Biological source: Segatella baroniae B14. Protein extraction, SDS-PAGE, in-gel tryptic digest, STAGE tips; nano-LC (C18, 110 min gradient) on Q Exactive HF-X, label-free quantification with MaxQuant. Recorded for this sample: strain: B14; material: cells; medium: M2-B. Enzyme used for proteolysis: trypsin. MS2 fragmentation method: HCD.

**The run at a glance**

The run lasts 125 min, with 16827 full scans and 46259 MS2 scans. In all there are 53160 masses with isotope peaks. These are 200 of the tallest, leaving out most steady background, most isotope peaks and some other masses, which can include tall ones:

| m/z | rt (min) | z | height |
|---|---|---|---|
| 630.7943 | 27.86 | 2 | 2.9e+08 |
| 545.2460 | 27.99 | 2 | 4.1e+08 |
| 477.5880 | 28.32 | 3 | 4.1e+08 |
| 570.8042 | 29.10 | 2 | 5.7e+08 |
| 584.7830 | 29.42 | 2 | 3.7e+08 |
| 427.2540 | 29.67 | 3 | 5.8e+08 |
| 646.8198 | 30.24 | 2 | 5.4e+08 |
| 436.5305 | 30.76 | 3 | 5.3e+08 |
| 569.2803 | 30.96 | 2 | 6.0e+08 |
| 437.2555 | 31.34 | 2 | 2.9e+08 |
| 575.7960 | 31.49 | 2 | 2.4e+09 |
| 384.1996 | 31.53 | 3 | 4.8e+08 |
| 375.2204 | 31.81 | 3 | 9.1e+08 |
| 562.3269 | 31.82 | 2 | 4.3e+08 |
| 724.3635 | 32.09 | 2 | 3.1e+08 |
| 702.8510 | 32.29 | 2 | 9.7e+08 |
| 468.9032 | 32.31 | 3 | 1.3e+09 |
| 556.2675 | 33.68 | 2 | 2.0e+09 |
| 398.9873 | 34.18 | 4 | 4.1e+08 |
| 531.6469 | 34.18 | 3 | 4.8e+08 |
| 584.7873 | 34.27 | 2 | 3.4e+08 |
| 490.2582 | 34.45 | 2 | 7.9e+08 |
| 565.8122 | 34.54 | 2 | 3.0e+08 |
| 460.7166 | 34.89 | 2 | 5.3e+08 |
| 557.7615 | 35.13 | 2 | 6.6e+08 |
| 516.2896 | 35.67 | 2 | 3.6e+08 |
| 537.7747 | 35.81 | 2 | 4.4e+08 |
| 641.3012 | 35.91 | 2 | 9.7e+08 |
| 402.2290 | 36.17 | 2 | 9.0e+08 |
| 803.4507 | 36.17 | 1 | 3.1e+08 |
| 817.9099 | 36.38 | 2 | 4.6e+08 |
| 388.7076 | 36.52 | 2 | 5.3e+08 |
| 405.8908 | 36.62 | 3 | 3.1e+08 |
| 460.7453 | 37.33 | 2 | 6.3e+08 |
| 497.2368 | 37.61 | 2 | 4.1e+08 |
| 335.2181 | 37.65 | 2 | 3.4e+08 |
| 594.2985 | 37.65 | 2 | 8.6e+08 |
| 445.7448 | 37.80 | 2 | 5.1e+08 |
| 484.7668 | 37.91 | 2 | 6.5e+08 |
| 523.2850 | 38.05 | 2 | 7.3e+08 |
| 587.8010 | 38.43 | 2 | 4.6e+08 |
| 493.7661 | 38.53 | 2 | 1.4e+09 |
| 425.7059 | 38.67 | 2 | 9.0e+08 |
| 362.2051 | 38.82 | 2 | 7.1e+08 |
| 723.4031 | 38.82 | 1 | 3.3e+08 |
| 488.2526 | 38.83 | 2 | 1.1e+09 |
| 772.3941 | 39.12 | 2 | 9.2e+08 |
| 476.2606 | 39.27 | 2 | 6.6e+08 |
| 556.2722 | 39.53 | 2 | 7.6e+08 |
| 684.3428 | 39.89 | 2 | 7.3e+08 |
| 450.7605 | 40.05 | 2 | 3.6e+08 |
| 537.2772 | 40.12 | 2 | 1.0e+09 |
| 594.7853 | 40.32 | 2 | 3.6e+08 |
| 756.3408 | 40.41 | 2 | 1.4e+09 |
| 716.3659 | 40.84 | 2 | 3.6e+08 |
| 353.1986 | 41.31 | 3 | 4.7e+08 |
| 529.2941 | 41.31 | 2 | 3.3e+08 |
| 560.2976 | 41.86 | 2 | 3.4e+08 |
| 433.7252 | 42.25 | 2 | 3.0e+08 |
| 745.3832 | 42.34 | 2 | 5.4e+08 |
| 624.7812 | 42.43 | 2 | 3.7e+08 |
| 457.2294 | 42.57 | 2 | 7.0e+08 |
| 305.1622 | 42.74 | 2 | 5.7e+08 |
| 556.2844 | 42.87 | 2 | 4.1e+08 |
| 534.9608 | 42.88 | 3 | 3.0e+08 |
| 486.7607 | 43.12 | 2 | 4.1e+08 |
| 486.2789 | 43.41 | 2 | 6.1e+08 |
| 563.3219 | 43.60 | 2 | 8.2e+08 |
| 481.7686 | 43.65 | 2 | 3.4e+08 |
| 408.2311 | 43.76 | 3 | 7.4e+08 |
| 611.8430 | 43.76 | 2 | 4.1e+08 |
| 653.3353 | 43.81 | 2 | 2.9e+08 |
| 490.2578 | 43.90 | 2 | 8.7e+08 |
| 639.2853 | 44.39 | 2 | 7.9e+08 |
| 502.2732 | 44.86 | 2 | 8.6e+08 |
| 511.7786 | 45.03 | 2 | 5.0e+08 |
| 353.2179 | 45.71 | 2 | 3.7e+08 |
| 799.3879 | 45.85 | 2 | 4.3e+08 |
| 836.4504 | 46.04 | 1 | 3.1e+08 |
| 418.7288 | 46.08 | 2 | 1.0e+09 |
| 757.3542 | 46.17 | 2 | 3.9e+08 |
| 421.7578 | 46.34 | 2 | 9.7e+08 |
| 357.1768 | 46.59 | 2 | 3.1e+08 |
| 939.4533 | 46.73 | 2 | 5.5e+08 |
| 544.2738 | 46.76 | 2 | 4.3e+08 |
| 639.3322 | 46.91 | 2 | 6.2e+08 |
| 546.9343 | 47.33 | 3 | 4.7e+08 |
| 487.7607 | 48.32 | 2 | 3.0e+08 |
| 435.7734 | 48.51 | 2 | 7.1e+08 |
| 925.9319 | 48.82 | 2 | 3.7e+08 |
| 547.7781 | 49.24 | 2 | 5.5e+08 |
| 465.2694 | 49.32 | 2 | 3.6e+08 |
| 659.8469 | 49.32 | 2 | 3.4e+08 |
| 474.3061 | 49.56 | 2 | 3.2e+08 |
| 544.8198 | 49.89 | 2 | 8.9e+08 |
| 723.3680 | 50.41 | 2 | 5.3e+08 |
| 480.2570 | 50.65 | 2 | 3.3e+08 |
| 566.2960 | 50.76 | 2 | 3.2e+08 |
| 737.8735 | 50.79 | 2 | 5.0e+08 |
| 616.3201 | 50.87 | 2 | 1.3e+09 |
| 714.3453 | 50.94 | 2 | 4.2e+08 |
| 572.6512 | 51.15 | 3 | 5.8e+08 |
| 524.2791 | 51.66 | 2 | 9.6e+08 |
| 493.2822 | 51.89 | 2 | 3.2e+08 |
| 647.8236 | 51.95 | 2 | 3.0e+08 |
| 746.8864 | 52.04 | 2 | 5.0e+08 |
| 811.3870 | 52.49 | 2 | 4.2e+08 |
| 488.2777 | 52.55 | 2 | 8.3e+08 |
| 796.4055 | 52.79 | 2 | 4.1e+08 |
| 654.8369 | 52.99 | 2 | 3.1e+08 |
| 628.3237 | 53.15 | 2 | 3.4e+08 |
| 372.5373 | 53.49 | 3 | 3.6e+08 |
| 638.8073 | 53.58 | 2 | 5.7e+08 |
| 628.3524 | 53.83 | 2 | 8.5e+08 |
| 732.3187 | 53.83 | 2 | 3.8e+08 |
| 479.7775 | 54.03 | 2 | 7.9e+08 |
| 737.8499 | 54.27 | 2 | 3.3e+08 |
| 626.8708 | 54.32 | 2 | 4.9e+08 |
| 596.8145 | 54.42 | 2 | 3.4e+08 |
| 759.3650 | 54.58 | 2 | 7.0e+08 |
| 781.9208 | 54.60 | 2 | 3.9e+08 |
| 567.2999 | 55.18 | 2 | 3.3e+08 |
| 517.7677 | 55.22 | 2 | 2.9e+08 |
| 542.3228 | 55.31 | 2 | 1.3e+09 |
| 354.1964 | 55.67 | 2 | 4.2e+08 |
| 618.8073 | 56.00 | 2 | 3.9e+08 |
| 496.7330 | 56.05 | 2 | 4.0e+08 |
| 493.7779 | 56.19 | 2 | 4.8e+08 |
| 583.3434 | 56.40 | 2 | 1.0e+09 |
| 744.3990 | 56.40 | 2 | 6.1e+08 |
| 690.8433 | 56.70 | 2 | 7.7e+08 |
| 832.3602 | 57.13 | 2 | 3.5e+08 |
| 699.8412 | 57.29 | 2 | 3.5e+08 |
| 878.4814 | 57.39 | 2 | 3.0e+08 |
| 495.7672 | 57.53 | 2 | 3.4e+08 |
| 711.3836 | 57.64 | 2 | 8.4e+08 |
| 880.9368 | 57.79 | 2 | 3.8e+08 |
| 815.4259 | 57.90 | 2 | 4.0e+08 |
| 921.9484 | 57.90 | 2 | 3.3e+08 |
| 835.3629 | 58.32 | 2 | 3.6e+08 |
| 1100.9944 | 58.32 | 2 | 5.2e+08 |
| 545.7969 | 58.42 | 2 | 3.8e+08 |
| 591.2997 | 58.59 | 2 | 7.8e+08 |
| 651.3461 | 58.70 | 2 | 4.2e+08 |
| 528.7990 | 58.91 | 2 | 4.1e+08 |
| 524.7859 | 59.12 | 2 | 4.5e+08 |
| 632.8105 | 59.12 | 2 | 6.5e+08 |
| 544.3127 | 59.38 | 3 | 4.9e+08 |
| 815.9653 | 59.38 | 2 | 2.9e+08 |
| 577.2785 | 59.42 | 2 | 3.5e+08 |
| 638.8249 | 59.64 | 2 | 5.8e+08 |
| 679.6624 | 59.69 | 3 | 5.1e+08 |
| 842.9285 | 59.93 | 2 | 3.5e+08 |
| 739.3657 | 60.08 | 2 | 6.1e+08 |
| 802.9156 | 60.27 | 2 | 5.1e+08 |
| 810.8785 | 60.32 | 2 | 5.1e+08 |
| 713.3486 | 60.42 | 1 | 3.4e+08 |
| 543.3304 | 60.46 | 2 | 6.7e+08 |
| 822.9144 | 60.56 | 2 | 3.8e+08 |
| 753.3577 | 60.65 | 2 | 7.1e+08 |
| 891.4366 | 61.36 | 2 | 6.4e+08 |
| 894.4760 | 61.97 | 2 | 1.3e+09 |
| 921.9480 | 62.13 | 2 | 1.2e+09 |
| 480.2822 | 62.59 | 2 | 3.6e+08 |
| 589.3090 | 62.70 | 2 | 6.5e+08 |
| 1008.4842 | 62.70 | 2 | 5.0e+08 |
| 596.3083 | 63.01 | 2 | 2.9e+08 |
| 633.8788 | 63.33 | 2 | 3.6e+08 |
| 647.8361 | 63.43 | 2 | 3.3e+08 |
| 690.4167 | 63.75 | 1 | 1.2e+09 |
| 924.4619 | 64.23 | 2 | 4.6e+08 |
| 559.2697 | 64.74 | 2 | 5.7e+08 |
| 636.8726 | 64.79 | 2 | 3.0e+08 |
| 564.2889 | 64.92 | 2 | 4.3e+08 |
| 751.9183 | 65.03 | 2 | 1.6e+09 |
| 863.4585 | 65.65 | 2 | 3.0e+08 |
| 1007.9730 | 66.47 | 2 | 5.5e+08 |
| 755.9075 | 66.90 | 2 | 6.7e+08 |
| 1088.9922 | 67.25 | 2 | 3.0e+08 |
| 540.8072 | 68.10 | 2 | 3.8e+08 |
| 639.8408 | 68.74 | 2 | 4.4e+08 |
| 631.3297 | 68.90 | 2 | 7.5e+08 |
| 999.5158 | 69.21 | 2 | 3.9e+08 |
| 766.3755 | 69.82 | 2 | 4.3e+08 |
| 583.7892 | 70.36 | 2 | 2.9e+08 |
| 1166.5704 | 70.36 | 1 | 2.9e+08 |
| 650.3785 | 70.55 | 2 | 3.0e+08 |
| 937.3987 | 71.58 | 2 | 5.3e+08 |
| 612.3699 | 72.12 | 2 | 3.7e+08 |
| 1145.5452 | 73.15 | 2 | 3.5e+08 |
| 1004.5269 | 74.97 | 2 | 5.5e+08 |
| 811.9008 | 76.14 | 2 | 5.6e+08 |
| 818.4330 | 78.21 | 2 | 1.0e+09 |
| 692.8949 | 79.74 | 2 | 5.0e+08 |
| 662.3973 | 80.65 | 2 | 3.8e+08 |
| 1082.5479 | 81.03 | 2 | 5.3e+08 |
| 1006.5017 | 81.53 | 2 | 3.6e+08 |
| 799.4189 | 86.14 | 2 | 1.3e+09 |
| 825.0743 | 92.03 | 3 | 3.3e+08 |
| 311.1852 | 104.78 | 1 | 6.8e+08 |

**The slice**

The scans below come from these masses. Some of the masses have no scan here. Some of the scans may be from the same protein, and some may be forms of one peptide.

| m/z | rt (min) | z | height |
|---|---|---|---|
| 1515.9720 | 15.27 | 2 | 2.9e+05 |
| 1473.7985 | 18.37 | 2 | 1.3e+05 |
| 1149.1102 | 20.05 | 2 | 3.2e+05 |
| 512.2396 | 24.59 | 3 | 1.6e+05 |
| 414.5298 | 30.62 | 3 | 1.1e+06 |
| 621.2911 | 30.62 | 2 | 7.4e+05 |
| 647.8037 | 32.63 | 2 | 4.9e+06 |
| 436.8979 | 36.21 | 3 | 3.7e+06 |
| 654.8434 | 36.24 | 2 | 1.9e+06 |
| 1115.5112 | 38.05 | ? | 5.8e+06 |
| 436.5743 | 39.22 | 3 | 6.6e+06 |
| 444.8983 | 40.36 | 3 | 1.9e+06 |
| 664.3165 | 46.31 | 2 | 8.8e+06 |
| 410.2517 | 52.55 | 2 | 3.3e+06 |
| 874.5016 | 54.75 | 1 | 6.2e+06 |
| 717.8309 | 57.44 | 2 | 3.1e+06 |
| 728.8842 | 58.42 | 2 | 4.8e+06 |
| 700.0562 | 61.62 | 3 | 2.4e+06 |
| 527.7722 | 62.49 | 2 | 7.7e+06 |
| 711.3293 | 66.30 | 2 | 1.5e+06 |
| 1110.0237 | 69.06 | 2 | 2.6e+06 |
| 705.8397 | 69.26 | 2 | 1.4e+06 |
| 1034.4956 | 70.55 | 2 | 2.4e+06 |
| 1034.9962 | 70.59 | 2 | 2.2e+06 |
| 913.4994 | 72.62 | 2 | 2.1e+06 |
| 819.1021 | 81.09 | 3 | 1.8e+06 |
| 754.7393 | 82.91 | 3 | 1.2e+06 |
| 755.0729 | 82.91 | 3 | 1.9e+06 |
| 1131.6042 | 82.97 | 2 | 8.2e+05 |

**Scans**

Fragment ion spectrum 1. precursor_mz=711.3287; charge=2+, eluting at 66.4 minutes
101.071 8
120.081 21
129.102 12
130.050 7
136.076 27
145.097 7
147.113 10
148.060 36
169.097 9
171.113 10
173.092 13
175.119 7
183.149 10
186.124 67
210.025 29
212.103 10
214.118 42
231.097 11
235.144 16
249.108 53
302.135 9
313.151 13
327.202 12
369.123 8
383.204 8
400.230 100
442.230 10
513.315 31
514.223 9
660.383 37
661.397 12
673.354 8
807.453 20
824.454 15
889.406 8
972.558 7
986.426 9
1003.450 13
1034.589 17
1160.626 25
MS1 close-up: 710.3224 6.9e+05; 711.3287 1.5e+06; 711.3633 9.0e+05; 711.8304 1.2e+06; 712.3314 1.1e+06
Ion assignments: y(1)+ (148.060); y(2)+ (249.108); b(2)+ (214.118); b(3)+ (327.202); b(4)+ (442.230); b(8)+ (889.406); b(9)+ (1003.450); y(1)-H2O+ (130.050); y(2)-H2O+ (231.097); y(3)-H2O+ (302.135); b(9)-NH3+ (986.426); a(2)+ (186.124); immonium F (120.081)
Candidate peptides:
1. NVLDFADNNVATE - 99%
Source protein: DNA-directed RNA polymerase subunit beta' (rpoC, D8E067, Segatella baroniae)

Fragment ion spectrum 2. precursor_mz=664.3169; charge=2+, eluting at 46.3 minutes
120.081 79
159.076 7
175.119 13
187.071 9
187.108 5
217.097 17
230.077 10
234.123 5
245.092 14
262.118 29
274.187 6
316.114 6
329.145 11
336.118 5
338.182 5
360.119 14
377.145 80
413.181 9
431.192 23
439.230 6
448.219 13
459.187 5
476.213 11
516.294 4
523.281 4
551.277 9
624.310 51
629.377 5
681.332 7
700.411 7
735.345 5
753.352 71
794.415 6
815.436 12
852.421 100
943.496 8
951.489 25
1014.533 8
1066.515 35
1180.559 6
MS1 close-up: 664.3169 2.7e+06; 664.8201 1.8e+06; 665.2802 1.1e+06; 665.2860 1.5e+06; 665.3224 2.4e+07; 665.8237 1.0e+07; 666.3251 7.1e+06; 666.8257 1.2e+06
Ion assignments: y(1)+ (175.119); y(2)+ (338.182); y(3)+ (439.230); y(5)+ (624.310); y(6)+ (753.352); y(7)+ (852.421); y(8)+ (951.489); y(9)+ (1066.515); y(10)+ (1180.559); b(2)+ (262.118); b(3)+ (377.145); b(4)+ (476.213); y(6)-H2O+ (735.345); b(2)-NH3+ (245.092); b(3)-NH3+ (360.119); b(4)-NH3+ (459.187); a(2)+ (234.123); a(4)+ (448.219); int. EG-CO (159.076); int. EG (187.071); int. ND (230.077); int. NDV (329.145); immonium F (120.081)
Candidate peptides:
1. FNDVVEGQTYR - 99%
Source protein: DNA-directed RNA polymerase subunit beta' (rpoC, D8E067, Segatella baroniae)

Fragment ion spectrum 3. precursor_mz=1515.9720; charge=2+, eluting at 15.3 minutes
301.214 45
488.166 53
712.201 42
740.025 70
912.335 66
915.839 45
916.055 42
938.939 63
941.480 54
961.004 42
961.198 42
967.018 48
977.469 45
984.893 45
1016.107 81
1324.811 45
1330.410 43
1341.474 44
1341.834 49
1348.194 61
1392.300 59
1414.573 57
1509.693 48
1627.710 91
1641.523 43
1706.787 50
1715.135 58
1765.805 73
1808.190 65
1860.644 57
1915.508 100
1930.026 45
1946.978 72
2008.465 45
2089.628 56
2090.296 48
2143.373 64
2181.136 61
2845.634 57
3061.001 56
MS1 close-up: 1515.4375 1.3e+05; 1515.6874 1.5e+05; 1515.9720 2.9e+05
Ion assignments: none made
Candidate peptides: unknown

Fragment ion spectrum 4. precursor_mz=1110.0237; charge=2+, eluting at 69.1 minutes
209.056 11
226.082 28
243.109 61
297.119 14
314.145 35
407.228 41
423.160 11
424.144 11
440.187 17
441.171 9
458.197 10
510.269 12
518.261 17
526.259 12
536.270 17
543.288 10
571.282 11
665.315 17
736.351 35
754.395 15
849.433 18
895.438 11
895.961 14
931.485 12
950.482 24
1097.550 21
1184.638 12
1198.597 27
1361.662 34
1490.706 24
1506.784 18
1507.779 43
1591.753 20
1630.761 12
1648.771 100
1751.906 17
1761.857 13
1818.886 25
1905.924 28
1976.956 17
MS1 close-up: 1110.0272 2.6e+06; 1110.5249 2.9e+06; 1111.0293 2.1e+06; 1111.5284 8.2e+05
Ion assignments: y(3)+ (407.228); y(4)+ (536.270); y(5)+ (665.315); y(6)+ (736.351); y(7)+ (849.433); y(8)+ (950.482); y(9)+ (1097.550); y(10)+ (1198.597); y(11)+ (1361.662); y(12)+ (1490.706); y(13)+ (1591.753); y(14)+ (1648.771); y(15)+ (1761.857); y(16)+ (1818.886); y(17)+ (1905.924); y(18)+ (1976.956); b(2)+ (243.109); b(3)+ (314.145); b(5)+ (458.197); b(6)+ (571.282); y(4)-H2O+ (518.261); y(14)-H2O+ (1630.761); b(2)-NH3+ (226.082); b(3)-NH3+ (297.119); b(5)-H2O+ (440.187); b(5)-NH3+ (441.171); a(6)+ (543.288)
Candidate peptides:
1. NQASGIGTEYTFTLAEEPYK - 99%
Source protein: Putative lipoprotein (PBR_1844, D8DUU1, Segatella baroniae)

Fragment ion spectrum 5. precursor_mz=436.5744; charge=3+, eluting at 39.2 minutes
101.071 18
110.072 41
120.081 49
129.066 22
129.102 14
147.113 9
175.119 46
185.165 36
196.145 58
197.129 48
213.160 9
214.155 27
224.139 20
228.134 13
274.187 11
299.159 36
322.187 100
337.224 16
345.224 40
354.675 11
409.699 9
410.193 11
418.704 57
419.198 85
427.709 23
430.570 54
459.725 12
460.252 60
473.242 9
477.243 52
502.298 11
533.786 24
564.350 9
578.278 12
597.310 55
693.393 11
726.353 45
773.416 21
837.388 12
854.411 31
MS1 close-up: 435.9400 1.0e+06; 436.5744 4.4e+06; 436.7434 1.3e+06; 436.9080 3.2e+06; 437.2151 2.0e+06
Ion assignments: y(1)+ (175.119); y(2)+ (274.187); y(3)+ (345.224); y(4)+ (460.252); y(5)+ (597.310); y(5)++ (299.159); y(6)+ (726.353); y(7)+ (854.411); y(7)++ (427.709); y(8)++ (477.243); y(9)++ (533.786); y(6)-H2O++ (354.675); y(7)-NH3+ (837.388); y(7)-H2O++ (418.704); y(7)-NH3++ (419.198); b(2)-H2O+ (224.139); b(3)-H2O+ (337.224); b(5)-H2O+ (564.350); b(6)-H2O+ (693.393); b(8)-H2O++ (473.242); a(1)+ (101.071); a(2)+ (214.155); precursor-H2O+++ (430.570); int. LV-CO (185.165); int. LV (213.160); int. VQ (228.134); immonium H (110.072)
Candidate peptides:
1. QILVQEHDAVR - 99%
Source protein: DNA-directed RNA polymerase subunit beta' (rpoC, D8E067, Segatella baroniae)

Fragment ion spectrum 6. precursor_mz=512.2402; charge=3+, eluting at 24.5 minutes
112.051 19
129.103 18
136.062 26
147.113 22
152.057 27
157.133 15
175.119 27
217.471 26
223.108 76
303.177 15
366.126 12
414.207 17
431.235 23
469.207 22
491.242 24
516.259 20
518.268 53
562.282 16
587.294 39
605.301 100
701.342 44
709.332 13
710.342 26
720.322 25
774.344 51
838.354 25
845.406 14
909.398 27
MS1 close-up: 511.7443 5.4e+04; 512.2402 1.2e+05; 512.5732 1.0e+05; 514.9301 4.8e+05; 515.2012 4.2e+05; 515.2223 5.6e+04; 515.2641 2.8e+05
Ion assignments: y(1)+ (175.119); y(2)+ (303.177); y(3)+ (431.235); y(4)+ (518.268); y(5)+ (605.301); y(6)+ (720.322); b(4)+ (516.259); b(5)+ (587.294); b(6)+ (701.342); y(3)-NH3+ (414.207)
Candidate peptides:
1. LRDMANNDSSQQR - 99%
Source protein: DNA-directed RNA polymerase subunit beta' (rpoC, D8E067, Segatella baroniae)

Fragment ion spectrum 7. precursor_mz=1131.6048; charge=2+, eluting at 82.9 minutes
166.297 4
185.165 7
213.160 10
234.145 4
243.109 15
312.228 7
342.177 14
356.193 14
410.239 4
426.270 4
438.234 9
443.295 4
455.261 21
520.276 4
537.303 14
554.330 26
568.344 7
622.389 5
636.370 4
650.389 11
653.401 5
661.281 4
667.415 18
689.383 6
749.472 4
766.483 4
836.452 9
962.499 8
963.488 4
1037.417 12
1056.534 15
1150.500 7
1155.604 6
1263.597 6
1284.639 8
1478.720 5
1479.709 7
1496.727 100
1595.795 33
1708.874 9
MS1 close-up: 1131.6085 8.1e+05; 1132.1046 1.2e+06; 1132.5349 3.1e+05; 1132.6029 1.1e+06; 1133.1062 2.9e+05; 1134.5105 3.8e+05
Ion assignments: y(2)+ (234.145); y(6)+ (689.383); y(7)+ (836.452); y(9)+ (1056.534); y(10)+ (1155.604); y(11)+ (1284.639); y(13)+ (1496.727); y(14)+ (1595.795); y(15)+ (1708.874); b(2)+ (213.160); b(3)+ (312.228); b(4)+ (426.270); b(5)+ (554.330); b(6)+ (667.415); b(7)+ (766.483); y(13)-H2O+ (1478.720); y(13)-NH3+ (1479.709); b(5)-NH3+ (537.303); b(6)-NH3+ (650.389); a(2)+ (185.165); int. NQ (243.109); int. VNQ (342.177); int. NQI (356.193); int. IVNQ (455.261); int. PDEVGY (661.281)
Candidate peptides:
1. VIVNQIVPDEVGYFNDIISK - 99%
Source protein: DNA-directed RNA polymerase subunit beta' (rpoC, D8E067, Segatella baroniae)

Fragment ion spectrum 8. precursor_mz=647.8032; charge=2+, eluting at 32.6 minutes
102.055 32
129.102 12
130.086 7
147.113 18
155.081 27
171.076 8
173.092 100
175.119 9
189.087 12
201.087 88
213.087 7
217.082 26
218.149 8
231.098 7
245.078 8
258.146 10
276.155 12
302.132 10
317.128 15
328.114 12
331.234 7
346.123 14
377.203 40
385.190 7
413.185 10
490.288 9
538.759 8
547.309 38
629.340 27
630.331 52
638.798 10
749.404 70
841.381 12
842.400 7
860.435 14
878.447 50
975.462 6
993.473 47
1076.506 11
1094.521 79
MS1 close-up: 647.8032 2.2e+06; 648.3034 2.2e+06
Ion assignments: y(1)+ (147.113); y(2)+ (276.155); y(3)+ (377.203); y(4)+ (490.288); y(5)+ (547.309); y(7)+ (749.404); y(8)+ (878.447); y(9)+ (993.473); y(10)+ (1094.521); b(2)+ (201.087); b(3)+ (302.132); y(1)-H2O+ (129.102); y(1)-NH3+ (130.086); y(2)-H2O+ (258.146); y(8)-H2O+ (860.435); y(9)-H2O+ (975.462); y(10)-H2O+ (1076.506); y(10)-H2O++ (538.759); a(2)+ (173.092); precursor-H2O++ (638.798); int. TD-CO (189.087); int. ET-H2O (213.087); int. TD (217.082); int. ET (231.098); int. DE (245.078); int. ETD-H2O (328.114); int. ETD (346.123); immonium E (102.055)
Candidate peptides:
1. AETDETTGLTEK - 99%
Source protein: DNA-directed RNA polymerase subunit beta' (rpoC, D8E067, Segatella baroniae)

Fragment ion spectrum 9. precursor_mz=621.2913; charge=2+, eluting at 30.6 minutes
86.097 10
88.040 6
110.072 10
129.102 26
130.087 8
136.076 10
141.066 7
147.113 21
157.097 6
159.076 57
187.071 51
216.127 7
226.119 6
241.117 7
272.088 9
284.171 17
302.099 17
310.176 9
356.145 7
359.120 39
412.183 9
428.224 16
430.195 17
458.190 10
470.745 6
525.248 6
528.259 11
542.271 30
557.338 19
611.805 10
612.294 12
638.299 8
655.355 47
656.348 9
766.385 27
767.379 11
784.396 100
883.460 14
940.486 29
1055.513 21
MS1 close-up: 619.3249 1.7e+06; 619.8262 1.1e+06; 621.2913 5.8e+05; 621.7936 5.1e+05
Ion assignments: y(1)+ (147.113); y(2)+ (284.171); y(4)+ (428.224); y(5)+ (542.271); y(6)+ (655.355); y(7)+ (784.396); y(8)+ (883.460); y(9)+ (940.486); y(9)++ (470.745); y(10)+ (1055.513); y(10)++ (528.259); b(2)+ (187.071); b(3)+ (302.099); b(4)+ (359.120); b(5)+ (458.190); y(1)-H2O+ (129.102); y(1)-NH3+ (130.087); y(5)-NH3+ (525.248); y(7)-H2O+ (766.385); y(7)-NH3+ (767.379); a(1)+ (88.040); a(2)+ (159.076); a(5)+ (430.195); precursor-H2O++ (612.294); int. GV (157.097); immonium L/I (86.097); immonium H (110.072)
Candidate peptides:
1. DADGVELNGSHK - 99%
Source protein: DNA-directed RNA polymerase subunit beta' (rpoC, D8E067, Segatella baroniae)

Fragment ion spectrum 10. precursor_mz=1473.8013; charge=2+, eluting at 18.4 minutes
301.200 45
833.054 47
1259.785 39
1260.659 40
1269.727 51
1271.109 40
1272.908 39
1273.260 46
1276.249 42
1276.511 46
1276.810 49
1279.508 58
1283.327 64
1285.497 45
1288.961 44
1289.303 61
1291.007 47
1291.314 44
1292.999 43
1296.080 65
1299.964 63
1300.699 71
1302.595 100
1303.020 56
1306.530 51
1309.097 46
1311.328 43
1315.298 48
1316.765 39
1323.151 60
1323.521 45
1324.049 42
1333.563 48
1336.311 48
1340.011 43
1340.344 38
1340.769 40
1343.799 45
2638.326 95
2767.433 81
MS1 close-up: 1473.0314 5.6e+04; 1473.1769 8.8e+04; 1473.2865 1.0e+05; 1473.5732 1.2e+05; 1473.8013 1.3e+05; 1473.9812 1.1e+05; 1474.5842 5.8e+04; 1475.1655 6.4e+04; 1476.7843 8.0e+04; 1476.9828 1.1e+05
Ion assignments: none made
Candidate peptides: no reliable match

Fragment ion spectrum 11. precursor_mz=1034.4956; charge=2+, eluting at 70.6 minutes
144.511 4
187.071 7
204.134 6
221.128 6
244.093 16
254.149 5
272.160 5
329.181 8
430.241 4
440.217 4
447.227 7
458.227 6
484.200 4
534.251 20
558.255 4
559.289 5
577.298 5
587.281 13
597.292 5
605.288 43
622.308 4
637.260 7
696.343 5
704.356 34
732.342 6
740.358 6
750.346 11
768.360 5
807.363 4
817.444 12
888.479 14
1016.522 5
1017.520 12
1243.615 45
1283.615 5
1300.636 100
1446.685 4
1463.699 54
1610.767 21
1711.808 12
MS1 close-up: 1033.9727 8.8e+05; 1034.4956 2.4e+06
Ion assignments: y(2)+ (204.134); y(4)+ (447.227); y(5)+ (534.251); y(7)+ (704.356); y(8)+ (817.444); y(9)+ (888.479); y(10)+ (1017.520); y(12)+ (1243.615); y(12)++ (622.308); y(13)+ (1300.636); y(14)++ (732.342); y(15)+ (1610.767); y(16)+ (1711.808); b(2)+ (187.071); b(3)+ (244.093); b(5)+ (458.227); b(6)+ (605.288); b(7)+ (768.360); b(14)+ (1463.699); y(13)-NH3+ (1283.615); y(14)-NH3+ (1446.685); b(5)-H2O+ (440.217); b(6)-H2O+ (587.281); b(7)-H2O+ (750.346); b(8)-H2O+ (807.363); a(6)+ (577.298); a(7)+ (740.358); int. GLT-H2O (254.149); int. GLT (272.160)
Candidate peptides:
1. GEGLTFYGPEEAIVASNEGK - 99%
Source protein: DNA-directed RNA polymerase subunit beta' (rpoC, D8E067, Segatella baroniae)

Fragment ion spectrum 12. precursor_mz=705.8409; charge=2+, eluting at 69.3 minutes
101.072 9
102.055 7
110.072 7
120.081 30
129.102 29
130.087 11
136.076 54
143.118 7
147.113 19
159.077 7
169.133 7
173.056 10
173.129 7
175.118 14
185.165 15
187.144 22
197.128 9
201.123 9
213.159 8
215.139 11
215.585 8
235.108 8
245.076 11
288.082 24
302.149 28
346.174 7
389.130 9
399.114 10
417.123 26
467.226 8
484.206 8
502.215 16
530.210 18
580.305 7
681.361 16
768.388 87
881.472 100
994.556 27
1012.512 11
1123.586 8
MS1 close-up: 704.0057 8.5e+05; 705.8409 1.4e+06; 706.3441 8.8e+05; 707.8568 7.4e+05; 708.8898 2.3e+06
Ion assignments: y(1)+ (175.118); y(3)+ (467.226); y(4)+ (580.305); y(5)+ (681.361); y(6)+ (768.388); y(7)+ (881.472); y(8)+ (994.556); y(9)+ (1123.586); b(2)+ (173.056); b(3)+ (288.082); b(4)+ (417.123); b(5)+ (530.210); b(4)-H2O+ (399.114); a(4)+ (389.130); a(5)+ (502.215); int. IS-CO (173.129); int. TL-CO (187.144); int. TL-H2O (197.128); int. IS (201.123); int. TL (215.139); int. DE (245.076); immonium E (102.055); immonium Y (136.076)
Candidate peptides:
1. N[+0.9840]GDEIISTLYER - 98%
Source protein: DNA-directed RNA polymerase subunit beta' (rpoC, D8E067, Segatella baroniae)

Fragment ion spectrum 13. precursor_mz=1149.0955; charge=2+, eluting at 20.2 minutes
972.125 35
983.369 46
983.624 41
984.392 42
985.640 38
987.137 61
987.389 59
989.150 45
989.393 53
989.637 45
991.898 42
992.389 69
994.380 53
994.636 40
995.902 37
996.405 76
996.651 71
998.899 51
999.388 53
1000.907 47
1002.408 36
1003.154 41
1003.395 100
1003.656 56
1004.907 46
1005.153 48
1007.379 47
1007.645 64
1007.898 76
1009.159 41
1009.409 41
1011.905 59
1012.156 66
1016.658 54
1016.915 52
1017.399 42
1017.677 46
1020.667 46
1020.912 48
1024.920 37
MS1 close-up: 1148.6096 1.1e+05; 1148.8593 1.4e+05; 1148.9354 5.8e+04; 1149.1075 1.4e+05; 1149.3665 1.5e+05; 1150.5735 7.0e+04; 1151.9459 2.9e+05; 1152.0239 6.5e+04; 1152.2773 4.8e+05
Ion assignments: none made
Candidate peptides: not identified

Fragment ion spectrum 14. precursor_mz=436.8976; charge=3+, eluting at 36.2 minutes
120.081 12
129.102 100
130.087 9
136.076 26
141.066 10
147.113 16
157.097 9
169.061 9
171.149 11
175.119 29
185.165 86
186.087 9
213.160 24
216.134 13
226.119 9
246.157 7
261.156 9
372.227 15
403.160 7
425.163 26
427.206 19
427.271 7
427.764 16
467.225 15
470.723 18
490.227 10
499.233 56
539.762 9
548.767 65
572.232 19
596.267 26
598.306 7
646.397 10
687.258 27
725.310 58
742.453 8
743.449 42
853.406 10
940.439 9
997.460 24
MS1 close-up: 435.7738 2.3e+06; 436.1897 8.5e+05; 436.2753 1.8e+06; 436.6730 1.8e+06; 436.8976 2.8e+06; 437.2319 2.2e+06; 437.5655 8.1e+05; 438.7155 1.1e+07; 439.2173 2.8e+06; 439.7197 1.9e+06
Ion assignments: y(1)+ (175.119); y(3)+ (467.225); y(4)+ (596.267); y(5)+ (725.310); y(6)+ (853.406); y(6)++ (427.206); y(7)+ (940.439); y(7)++ (470.723); y(8)+ (997.460); y(8)++ (499.233); y(9)++ (548.767); y(10)++ (598.306); b(2)+ (213.160); y(8)-H2O++ (490.227); y(9)-H2O++ (539.762); a(2)+ (185.165); int. VG-CO (129.102); int. VG (157.097); int. SK (216.134); int. VGSK (372.227); immonium Y (136.076)
Candidate peptides:
1. LVVGSKEEYER - 99%
Source protein: DNA-directed RNA polymerase subunit beta' (rpoC, D8E067, Segatella baroniae)

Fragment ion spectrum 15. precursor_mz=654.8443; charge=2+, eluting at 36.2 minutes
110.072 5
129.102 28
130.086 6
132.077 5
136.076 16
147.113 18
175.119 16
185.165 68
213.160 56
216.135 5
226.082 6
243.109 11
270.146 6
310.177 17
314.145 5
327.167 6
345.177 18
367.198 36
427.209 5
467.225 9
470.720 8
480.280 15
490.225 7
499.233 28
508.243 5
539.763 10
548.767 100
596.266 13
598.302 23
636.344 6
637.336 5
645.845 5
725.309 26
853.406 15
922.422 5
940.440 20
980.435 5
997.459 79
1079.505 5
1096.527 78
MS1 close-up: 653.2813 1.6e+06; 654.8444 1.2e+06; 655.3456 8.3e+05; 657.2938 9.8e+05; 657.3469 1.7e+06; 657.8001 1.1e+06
The same neutral mass as scan 14, in a different charge state and at about the same time. Recurring here: that scan's y(6)+, y(6)++, y(7)+, y(7)++, y(8)+, y(8)++, y(9)++ and y(10)++.
Ion assignments: y(1)+ (175.119); y(3)+ (467.225); y(4)+ (596.266); y(5)+ (725.309); y(6)+ (853.406); y(6)++ (427.209); y(7)+ (940.440); y(7)++ (470.720); y(8)+ (997.459); y(8)++ (499.233); y(9)+ (1096.527); y(9)++ (548.767); y(10)++ (598.302); b(2)+ (213.160); y(7)-H2O+ (922.422); y(8)-NH3+ (980.435); y(8)-H2O++ (490.225); y(9)-NH3+ (1079.505); y(9)-H2O++ (539.763); a(2)+ (185.165); precursor-H2O++ (645.845); int. SK (216.135); int. SKE-H2O (327.167); int. SKE (345.177); immonium Y (136.076)
Candidate peptides:
1. LVVGSKEEYER - 99%
Source protein: DNA-directed RNA polymerase subunit beta' (rpoC, D8E067, Segatella baroniae)

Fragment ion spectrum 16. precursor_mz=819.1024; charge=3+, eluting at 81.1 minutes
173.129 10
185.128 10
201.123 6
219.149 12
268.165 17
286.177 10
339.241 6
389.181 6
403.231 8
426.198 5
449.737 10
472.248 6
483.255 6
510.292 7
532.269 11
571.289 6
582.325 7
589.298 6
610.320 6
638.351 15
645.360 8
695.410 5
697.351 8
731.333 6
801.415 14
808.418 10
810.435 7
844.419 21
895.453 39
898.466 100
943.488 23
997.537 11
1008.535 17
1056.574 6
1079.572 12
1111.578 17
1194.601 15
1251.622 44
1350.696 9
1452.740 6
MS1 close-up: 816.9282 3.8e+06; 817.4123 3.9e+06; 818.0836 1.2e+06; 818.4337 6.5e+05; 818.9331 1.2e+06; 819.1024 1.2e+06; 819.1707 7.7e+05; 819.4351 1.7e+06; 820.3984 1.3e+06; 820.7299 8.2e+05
Ion assignments: y(4)+ (510.292); y(6)+ (638.351); y(7)+ (801.415); y(8)+ (898.466); y(8)++ (449.737); y(9)+ (997.537); y(10)+ (1111.578); b(7)+ (731.333); b(8)+ (844.419); b(9)+ (943.488); b(10)+ (1056.574); a(2)+ (219.149); int. LS-CO (173.129); int. LS (201.123); int. PYGA (389.181); int. VDPN (426.198); int. PNTGI (483.255); int. PNTGIV (582.325); int. PYGASL (589.298)
Candidate peptides:
1. FVDPNTGIVLSSLNVPYGASLYK picked at isotope +1 - 90%
Source protein: DNA-directed RNA polymerase subunit beta' (rpoC, D8E067, Segatella baroniae)

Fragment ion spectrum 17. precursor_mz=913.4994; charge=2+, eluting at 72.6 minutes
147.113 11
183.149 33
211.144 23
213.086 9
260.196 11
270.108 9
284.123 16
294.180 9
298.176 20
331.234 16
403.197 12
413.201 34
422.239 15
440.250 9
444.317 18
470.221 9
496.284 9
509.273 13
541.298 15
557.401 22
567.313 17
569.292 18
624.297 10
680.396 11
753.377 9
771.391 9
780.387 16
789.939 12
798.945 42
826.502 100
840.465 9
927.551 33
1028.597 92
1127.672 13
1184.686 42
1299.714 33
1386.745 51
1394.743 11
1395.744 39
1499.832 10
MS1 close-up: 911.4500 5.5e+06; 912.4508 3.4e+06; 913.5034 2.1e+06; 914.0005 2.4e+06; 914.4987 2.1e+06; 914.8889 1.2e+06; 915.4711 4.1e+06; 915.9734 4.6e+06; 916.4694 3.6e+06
Ion assignments: y(1)+ (147.113); y(2)+ (260.196); y(3)+ (331.234); y(4)+ (444.317); y(5)+ (557.401); y(8)+ (826.502); y(9)+ (927.551); y(10)+ (1028.597); y(11)+ (1127.672); y(12)+ (1184.686); y(13)+ (1299.714); y(14)+ (1386.745); y(15)+ (1499.832); y(16)++ (798.945); b(5)+ (440.250); y(16)-H2O++ (789.939); y(17)-H2O++ (840.465); b(5)-H2O+ (422.239); b(6)-H2O+ (509.273); b(7)-H2O+ (624.297); b(9)-H2O+ (780.387); int. PL-CO (183.149); int. PL (211.144); int. PGD (270.108); int. PLS (298.176); int. PLSD (413.201); int. PLSDG (470.221); int. PGDILA (567.313); int. PLSDGV (569.292)
Candidate peptides:
1. AGTPLSDGVTTPGDILAIK - 99%
Source protein: DNA-directed RNA polymerase subunit beta' (rpoC, D8E067, Segatella baroniae)

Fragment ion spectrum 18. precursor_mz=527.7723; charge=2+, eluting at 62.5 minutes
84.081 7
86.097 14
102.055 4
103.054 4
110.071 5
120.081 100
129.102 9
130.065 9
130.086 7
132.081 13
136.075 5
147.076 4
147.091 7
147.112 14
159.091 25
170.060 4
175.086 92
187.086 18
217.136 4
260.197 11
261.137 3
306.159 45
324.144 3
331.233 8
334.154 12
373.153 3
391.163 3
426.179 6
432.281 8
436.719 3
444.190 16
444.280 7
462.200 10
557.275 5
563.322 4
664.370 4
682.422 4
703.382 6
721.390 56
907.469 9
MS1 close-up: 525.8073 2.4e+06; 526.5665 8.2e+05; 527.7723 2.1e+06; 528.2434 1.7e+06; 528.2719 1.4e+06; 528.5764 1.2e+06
Ion assignments: y(1)+ (147.112); y(2)+ (260.197); y(3)+ (331.233); y(4)+ (432.281); y(5)+ (563.322); y(6)+ (664.370); y(7)+ (721.390); y(8)+ (907.469); b(2)+ (334.154); y(1)-H2O+ (129.102); y(1)-NH3+ (130.086); y(7)-H2O+ (703.382); a(2)+ (306.159); int. GTMT (391.163); immonium K-NH3 (84.081); immonium L/I (86.097); immonium F (120.081); immonium W (159.091)
Candidate peptides:
1. FWGTMTAIK - 99%
Source protein: Putative lipoprotein (PBR_1844, D8DUU1, Segatella baroniae)

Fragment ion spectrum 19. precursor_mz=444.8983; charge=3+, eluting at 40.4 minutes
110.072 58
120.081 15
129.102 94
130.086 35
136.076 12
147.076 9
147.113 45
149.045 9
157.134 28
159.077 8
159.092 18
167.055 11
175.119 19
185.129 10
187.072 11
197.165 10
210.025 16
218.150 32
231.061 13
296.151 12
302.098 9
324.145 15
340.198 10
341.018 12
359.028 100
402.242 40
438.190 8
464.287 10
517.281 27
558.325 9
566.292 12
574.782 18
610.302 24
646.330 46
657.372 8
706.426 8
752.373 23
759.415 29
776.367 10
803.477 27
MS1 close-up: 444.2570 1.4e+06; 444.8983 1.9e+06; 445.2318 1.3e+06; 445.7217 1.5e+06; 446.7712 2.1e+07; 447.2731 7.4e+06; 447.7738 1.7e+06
Ion assignments: y(1)+ (147.113); y(2)+ (218.150); y(4)+ (464.287); y(6)+ (706.426); y(7)+ (803.477); y(7)++ (402.242); y(10)++ (574.782); y(11)++ (610.302); b(2)+ (185.129); y(1)-H2O+ (129.102); y(1)-NH3+ (130.086); a(2)+ (157.134); int. ADD (302.098); int. PNK (340.198); int. PNKFVA (657.372); immonium F (120.081)
Candidate peptides:
1. LADDDPNKFVAK - 99%
Source protein: DNA-directed RNA polymerase subunit beta' (rpoC, D8E067, Segatella baroniae)

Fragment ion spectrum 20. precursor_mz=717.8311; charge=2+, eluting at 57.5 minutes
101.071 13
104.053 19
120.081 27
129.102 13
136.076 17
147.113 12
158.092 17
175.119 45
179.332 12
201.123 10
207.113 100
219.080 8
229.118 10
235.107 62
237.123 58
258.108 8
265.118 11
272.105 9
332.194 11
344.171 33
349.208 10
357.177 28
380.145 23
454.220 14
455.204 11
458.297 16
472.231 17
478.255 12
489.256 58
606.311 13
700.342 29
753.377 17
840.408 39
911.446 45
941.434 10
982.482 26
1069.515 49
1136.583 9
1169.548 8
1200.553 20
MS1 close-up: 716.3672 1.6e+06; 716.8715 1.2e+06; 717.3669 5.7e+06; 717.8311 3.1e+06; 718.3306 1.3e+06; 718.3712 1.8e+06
Ion assignments: y(1)+ (147.113); y(3)+ (349.208); y(4)+ (478.255); y(5)+ (606.311); y(6)+ (753.377); y(7)+ (840.408); y(8)+ (911.446); y(9)+ (982.482); y(10)+ (1069.515); y(11)+ (1200.553); b(2)+ (235.107); y(1)-H2O+ (129.102); a(2)+ (207.113); int. MS (219.080); int. QE (258.108); immonium Q (101.071); immonium M (104.053); immonium F (120.081)
Candidate peptides:
1. SFMSAASFQETTK - 99%
Source protein: DNA-directed RNA polymerase subunit beta' (rpoC, D8E067, Segatella baroniae)

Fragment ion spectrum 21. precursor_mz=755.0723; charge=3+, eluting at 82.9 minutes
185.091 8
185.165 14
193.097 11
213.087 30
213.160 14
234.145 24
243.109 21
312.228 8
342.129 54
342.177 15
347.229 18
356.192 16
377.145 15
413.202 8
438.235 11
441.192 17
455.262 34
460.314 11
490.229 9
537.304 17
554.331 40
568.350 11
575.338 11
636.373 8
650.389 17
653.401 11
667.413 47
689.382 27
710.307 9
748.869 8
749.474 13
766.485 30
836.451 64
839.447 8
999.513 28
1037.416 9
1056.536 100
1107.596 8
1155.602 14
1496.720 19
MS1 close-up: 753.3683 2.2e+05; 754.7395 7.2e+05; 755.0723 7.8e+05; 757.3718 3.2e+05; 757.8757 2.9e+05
Ion assignments: y(2)+ (234.145); y(3)+ (347.229); y(4)+ (460.314); y(5)+ (575.338); y(6)+ (689.382); y(7)+ (836.451); y(8)+ (999.513); y(9)+ (1056.536); y(10)+ (1155.602); y(13)+ (1496.720); y(13)++ (748.869); b(2)+ (213.160); b(3)+ (312.228); b(5)+ (554.331); b(6)+ (667.413); b(7)+ (766.485); b(10)+ (1107.596); b(5)-NH3+ (537.304); b(6)-NH3+ (650.389); a(2)+ (185.165); int. PD-CO (185.091); int. PD (213.087); int. NQ (243.109); int. PDE (342.129); int. VNQ (342.177); int. NQI (356.192); int. FND (377.145); int. IVNQ (455.262); int. FNDI (490.229)
Candidate peptides:
1. VIVNQIVPDEVGYFNDIISK picked at isotope +1 - 99%
Source protein: DNA-directed RNA polymerase subunit beta' (rpoC, D8E067, Segatella baroniae)

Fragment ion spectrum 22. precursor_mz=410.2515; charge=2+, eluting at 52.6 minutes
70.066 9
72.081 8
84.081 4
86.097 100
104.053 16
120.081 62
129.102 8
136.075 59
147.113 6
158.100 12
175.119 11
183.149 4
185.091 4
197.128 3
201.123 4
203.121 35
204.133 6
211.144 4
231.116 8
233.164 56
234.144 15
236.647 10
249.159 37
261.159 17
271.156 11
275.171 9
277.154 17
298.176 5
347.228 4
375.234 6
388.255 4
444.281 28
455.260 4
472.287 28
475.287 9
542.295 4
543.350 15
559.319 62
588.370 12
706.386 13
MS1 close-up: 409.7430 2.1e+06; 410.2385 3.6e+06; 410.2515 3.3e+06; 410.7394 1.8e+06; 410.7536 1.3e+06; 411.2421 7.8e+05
Ion assignments: y(1)+ (147.113); y(2)+ (234.144); y(3)+ (347.228); y(4)+ (444.281); y(5)+ (543.350); b(2)+ (277.154); y(1)-H2O+ (129.102); b(4)-H2O+ (455.260); a(2)+ (249.159); int. PL-CO (183.149); int. VP (197.128); int. LS (201.123); int. PL (211.144); int. PLS (298.176); immonium P (70.066); immonium V (72.081); immonium K-NH3 (84.081); immonium L/I (86.097); immonium Y (136.075)
Candidate peptides:
1. YLVPLSK - 99%
Source protein: DNA-directed RNA polymerase subunit beta' (rpoC, D8E067, Segatella baroniae)

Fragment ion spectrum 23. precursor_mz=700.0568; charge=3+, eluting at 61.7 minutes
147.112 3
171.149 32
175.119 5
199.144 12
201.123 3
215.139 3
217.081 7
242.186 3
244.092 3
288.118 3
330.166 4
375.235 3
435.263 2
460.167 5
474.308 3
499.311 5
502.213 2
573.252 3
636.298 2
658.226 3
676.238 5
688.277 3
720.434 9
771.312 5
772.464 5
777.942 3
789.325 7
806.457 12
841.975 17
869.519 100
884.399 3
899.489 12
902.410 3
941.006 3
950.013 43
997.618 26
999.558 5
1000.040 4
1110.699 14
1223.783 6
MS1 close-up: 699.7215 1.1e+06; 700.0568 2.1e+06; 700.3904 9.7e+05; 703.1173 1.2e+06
Ion assignments: y(1)+ (175.119); y(3)+ (375.235); y(4)+ (474.308); y(7)+ (772.464); y(8)+ (869.519); y(8)++ (435.263); y(9)+ (997.618); y(9)++ (499.311); y(10)+ (1110.699); y(11)+ (1223.783); y(13)++ (720.434); y(14)++ (777.942); y(15)++ (806.457); y(16)++ (841.975); y(17)++ (899.489); y(18)++ (950.013); b(2)+ (199.144); y(18)-H2O++ (941.006); a(2)+ (171.149); int. VT (201.123); int. TD (217.081); int. LK (242.186); int. DAG (244.092); int. TDA (288.118); int. SEL (330.166)
Candidate peptides:
1. VVTDAGDSELLKPGQIVTVR picked at isotope +1 - 99%
Source protein: DNA-directed RNA polymerase subunit beta' (rpoC, D8E067, Segatella baroniae)

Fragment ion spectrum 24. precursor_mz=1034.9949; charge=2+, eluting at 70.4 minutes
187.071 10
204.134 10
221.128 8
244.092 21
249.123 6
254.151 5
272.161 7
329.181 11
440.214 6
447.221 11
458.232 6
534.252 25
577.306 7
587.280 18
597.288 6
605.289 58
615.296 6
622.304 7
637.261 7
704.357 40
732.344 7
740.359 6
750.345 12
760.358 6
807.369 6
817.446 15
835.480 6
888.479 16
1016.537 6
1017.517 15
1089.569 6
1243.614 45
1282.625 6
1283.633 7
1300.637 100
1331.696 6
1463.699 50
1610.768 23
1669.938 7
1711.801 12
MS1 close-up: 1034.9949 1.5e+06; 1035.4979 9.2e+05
Ion assignments: y(2)+ (204.134); y(4)+ (447.221); y(5)+ (534.252); y(7)+ (704.357); y(8)+ (817.446); y(9)+ (888.479); y(10)+ (1017.517); y(12)+ (1243.614); y(12)++ (622.304); y(13)+ (1300.637); y(14)++ (732.344); y(15)+ (1610.768); y(16)+ (1711.801); b(2)+ (187.071); b(3)+ (244.092); b(6)+ (605.289); b(14)+ (1463.699); y(13)-H2O+ (1282.625); b(5)-H2O+ (440.214); b(6)-H2O+ (587.280); b(7)-H2O+ (750.345); b(8)-H2O+ (807.369); int. TF-CO (221.128); int. TF (249.123); int. GLT-H2O (254.151); int. GLT (272.161); y(13)-H2O+ M+1 (1283.633)
Candidate peptides:
1. GEGLTFYGPEEAIVASNEGK picked at isotope +1 - 99%
Source protein: DNA-directed RNA polymerase subunit beta' (rpoC, D8E067, Segatella baroniae)

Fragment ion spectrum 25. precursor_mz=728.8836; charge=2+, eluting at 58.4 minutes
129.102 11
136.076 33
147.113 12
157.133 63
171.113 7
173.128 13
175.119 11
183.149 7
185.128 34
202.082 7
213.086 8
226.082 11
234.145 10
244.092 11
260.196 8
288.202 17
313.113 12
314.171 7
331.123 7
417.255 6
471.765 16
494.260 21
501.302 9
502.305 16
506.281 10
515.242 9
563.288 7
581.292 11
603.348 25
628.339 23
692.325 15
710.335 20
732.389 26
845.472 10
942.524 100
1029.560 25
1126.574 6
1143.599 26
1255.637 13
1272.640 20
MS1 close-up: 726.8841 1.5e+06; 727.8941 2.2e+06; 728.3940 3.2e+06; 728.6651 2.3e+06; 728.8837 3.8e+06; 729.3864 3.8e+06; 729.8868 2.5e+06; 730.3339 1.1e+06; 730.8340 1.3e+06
Ion assignments: y(1)+ (175.119); y(2)+ (288.202); y(5)+ (603.348); y(6)+ (732.389); y(7)+ (845.472); y(8)+ (942.524); y(8)++ (471.765); y(9)+ (1029.560); y(10)+ (1143.599); y(11)+ (1272.640); b(2)+ (185.128); b(3)+ (314.171); b(5)+ (515.242); y(9)-H2O++ (506.281); y(10)-NH3+ (1126.574); a(2)+ (157.133); int. NS (202.082); int. EN-H2O (226.082); int. EN (244.092); int. ENS-H2O (313.113); int. ENS (331.123)
Candidate peptides:
1. AIENSPIESVEIR - 99%
Source protein: DNA-directed RNA polymerase subunit beta' (rpoC, D8E067, Segatella baroniae)

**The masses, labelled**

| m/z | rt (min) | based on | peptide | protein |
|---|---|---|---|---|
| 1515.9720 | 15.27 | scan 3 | unknown | - |
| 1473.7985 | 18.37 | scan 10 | unknown | - |
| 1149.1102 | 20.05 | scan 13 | unknown | - |
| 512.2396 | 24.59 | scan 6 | LRDMANNDSSQQR | rpoC |
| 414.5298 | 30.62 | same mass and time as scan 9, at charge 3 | DADGVELNGSHK | rpoC |
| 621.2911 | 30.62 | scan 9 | DADGVELNGSHK | rpoC |
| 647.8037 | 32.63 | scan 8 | AETDETTGLTEK | rpoC |
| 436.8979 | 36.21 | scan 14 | LVVGSKEEYER | rpoC |
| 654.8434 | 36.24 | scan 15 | LVVGSKEEYER | rpoC |
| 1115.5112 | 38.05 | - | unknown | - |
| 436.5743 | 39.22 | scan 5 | QILVQEHDAVR | rpoC |
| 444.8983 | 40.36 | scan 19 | LADDDPNKFVAK | rpoC |
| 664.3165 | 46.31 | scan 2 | FNDVVEGQTYR | rpoC |
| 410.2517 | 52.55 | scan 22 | YLVPLSK | rpoC |
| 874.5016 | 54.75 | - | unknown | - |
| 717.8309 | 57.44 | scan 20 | SFMSAASFQETTK | rpoC |
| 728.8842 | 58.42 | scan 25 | AIENSPIESVEIR | rpoC |
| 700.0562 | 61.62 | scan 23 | VVTDAGDSELLKPGQIVTVR picked at isotope +1 | rpoC |
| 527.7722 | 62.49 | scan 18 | FWGTMTAIK | Putative lipoprotein (D8DUU1) |
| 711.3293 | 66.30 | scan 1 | NVLDFADNNVATE | rpoC |
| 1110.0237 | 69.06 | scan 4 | NQASGIGTEYTFTLAEEPYK | Putative lipoprotein (D8DUU1) |
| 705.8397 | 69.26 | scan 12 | N[+0.9840]GDEIISTLYER | rpoC |
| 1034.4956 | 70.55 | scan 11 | GEGLTFYGPEEAIVASNEGK | rpoC |
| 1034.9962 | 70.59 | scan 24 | GEGLTFYGPEEAIVASNEGK picked at isotope +1 | rpoC |
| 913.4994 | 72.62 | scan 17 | AGTPLSDGVTTPGDILAIK | rpoC |
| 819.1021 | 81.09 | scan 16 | FVDPNTGIVLSSLNVPYGASLYK picked at isotope +1 | rpoC |
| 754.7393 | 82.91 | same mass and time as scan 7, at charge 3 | VIVNQIVPDEVGYFNDIISK | rpoC |
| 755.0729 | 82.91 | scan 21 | VIVNQIVPDEVGYFNDIISK picked at isotope +1 | rpoC |
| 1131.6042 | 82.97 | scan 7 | VIVNQIVPDEVGYFNDIISK | rpoC |

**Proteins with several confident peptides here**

- Scans 1, 2, 5, 6, 7, 8, 9, 11, 12, 14, 15, 16, 17, 19, 20, 21, 22, 23, 24 and 25: 17 peptides of DNA-directed RNA polymerase subunit beta' (rpoC, D8E067, Segatella baroniae). These scans cover residues 153-164, 188-199, 221-233, 544-563, 594-613, 837-848, 881-893, 1002-1024, 1056-1078, 1193-1229, 1302-1321, 1364-1376, 1415-1425 and 1432-1444 of its 1444 residues.
- Scans 4 and 18: 2 peptides of Putative lipoprotein (PBR_1844, D8DUU1, Segatella baroniae). These scans cover residues 88-107 and 145-153 of its 199 residues.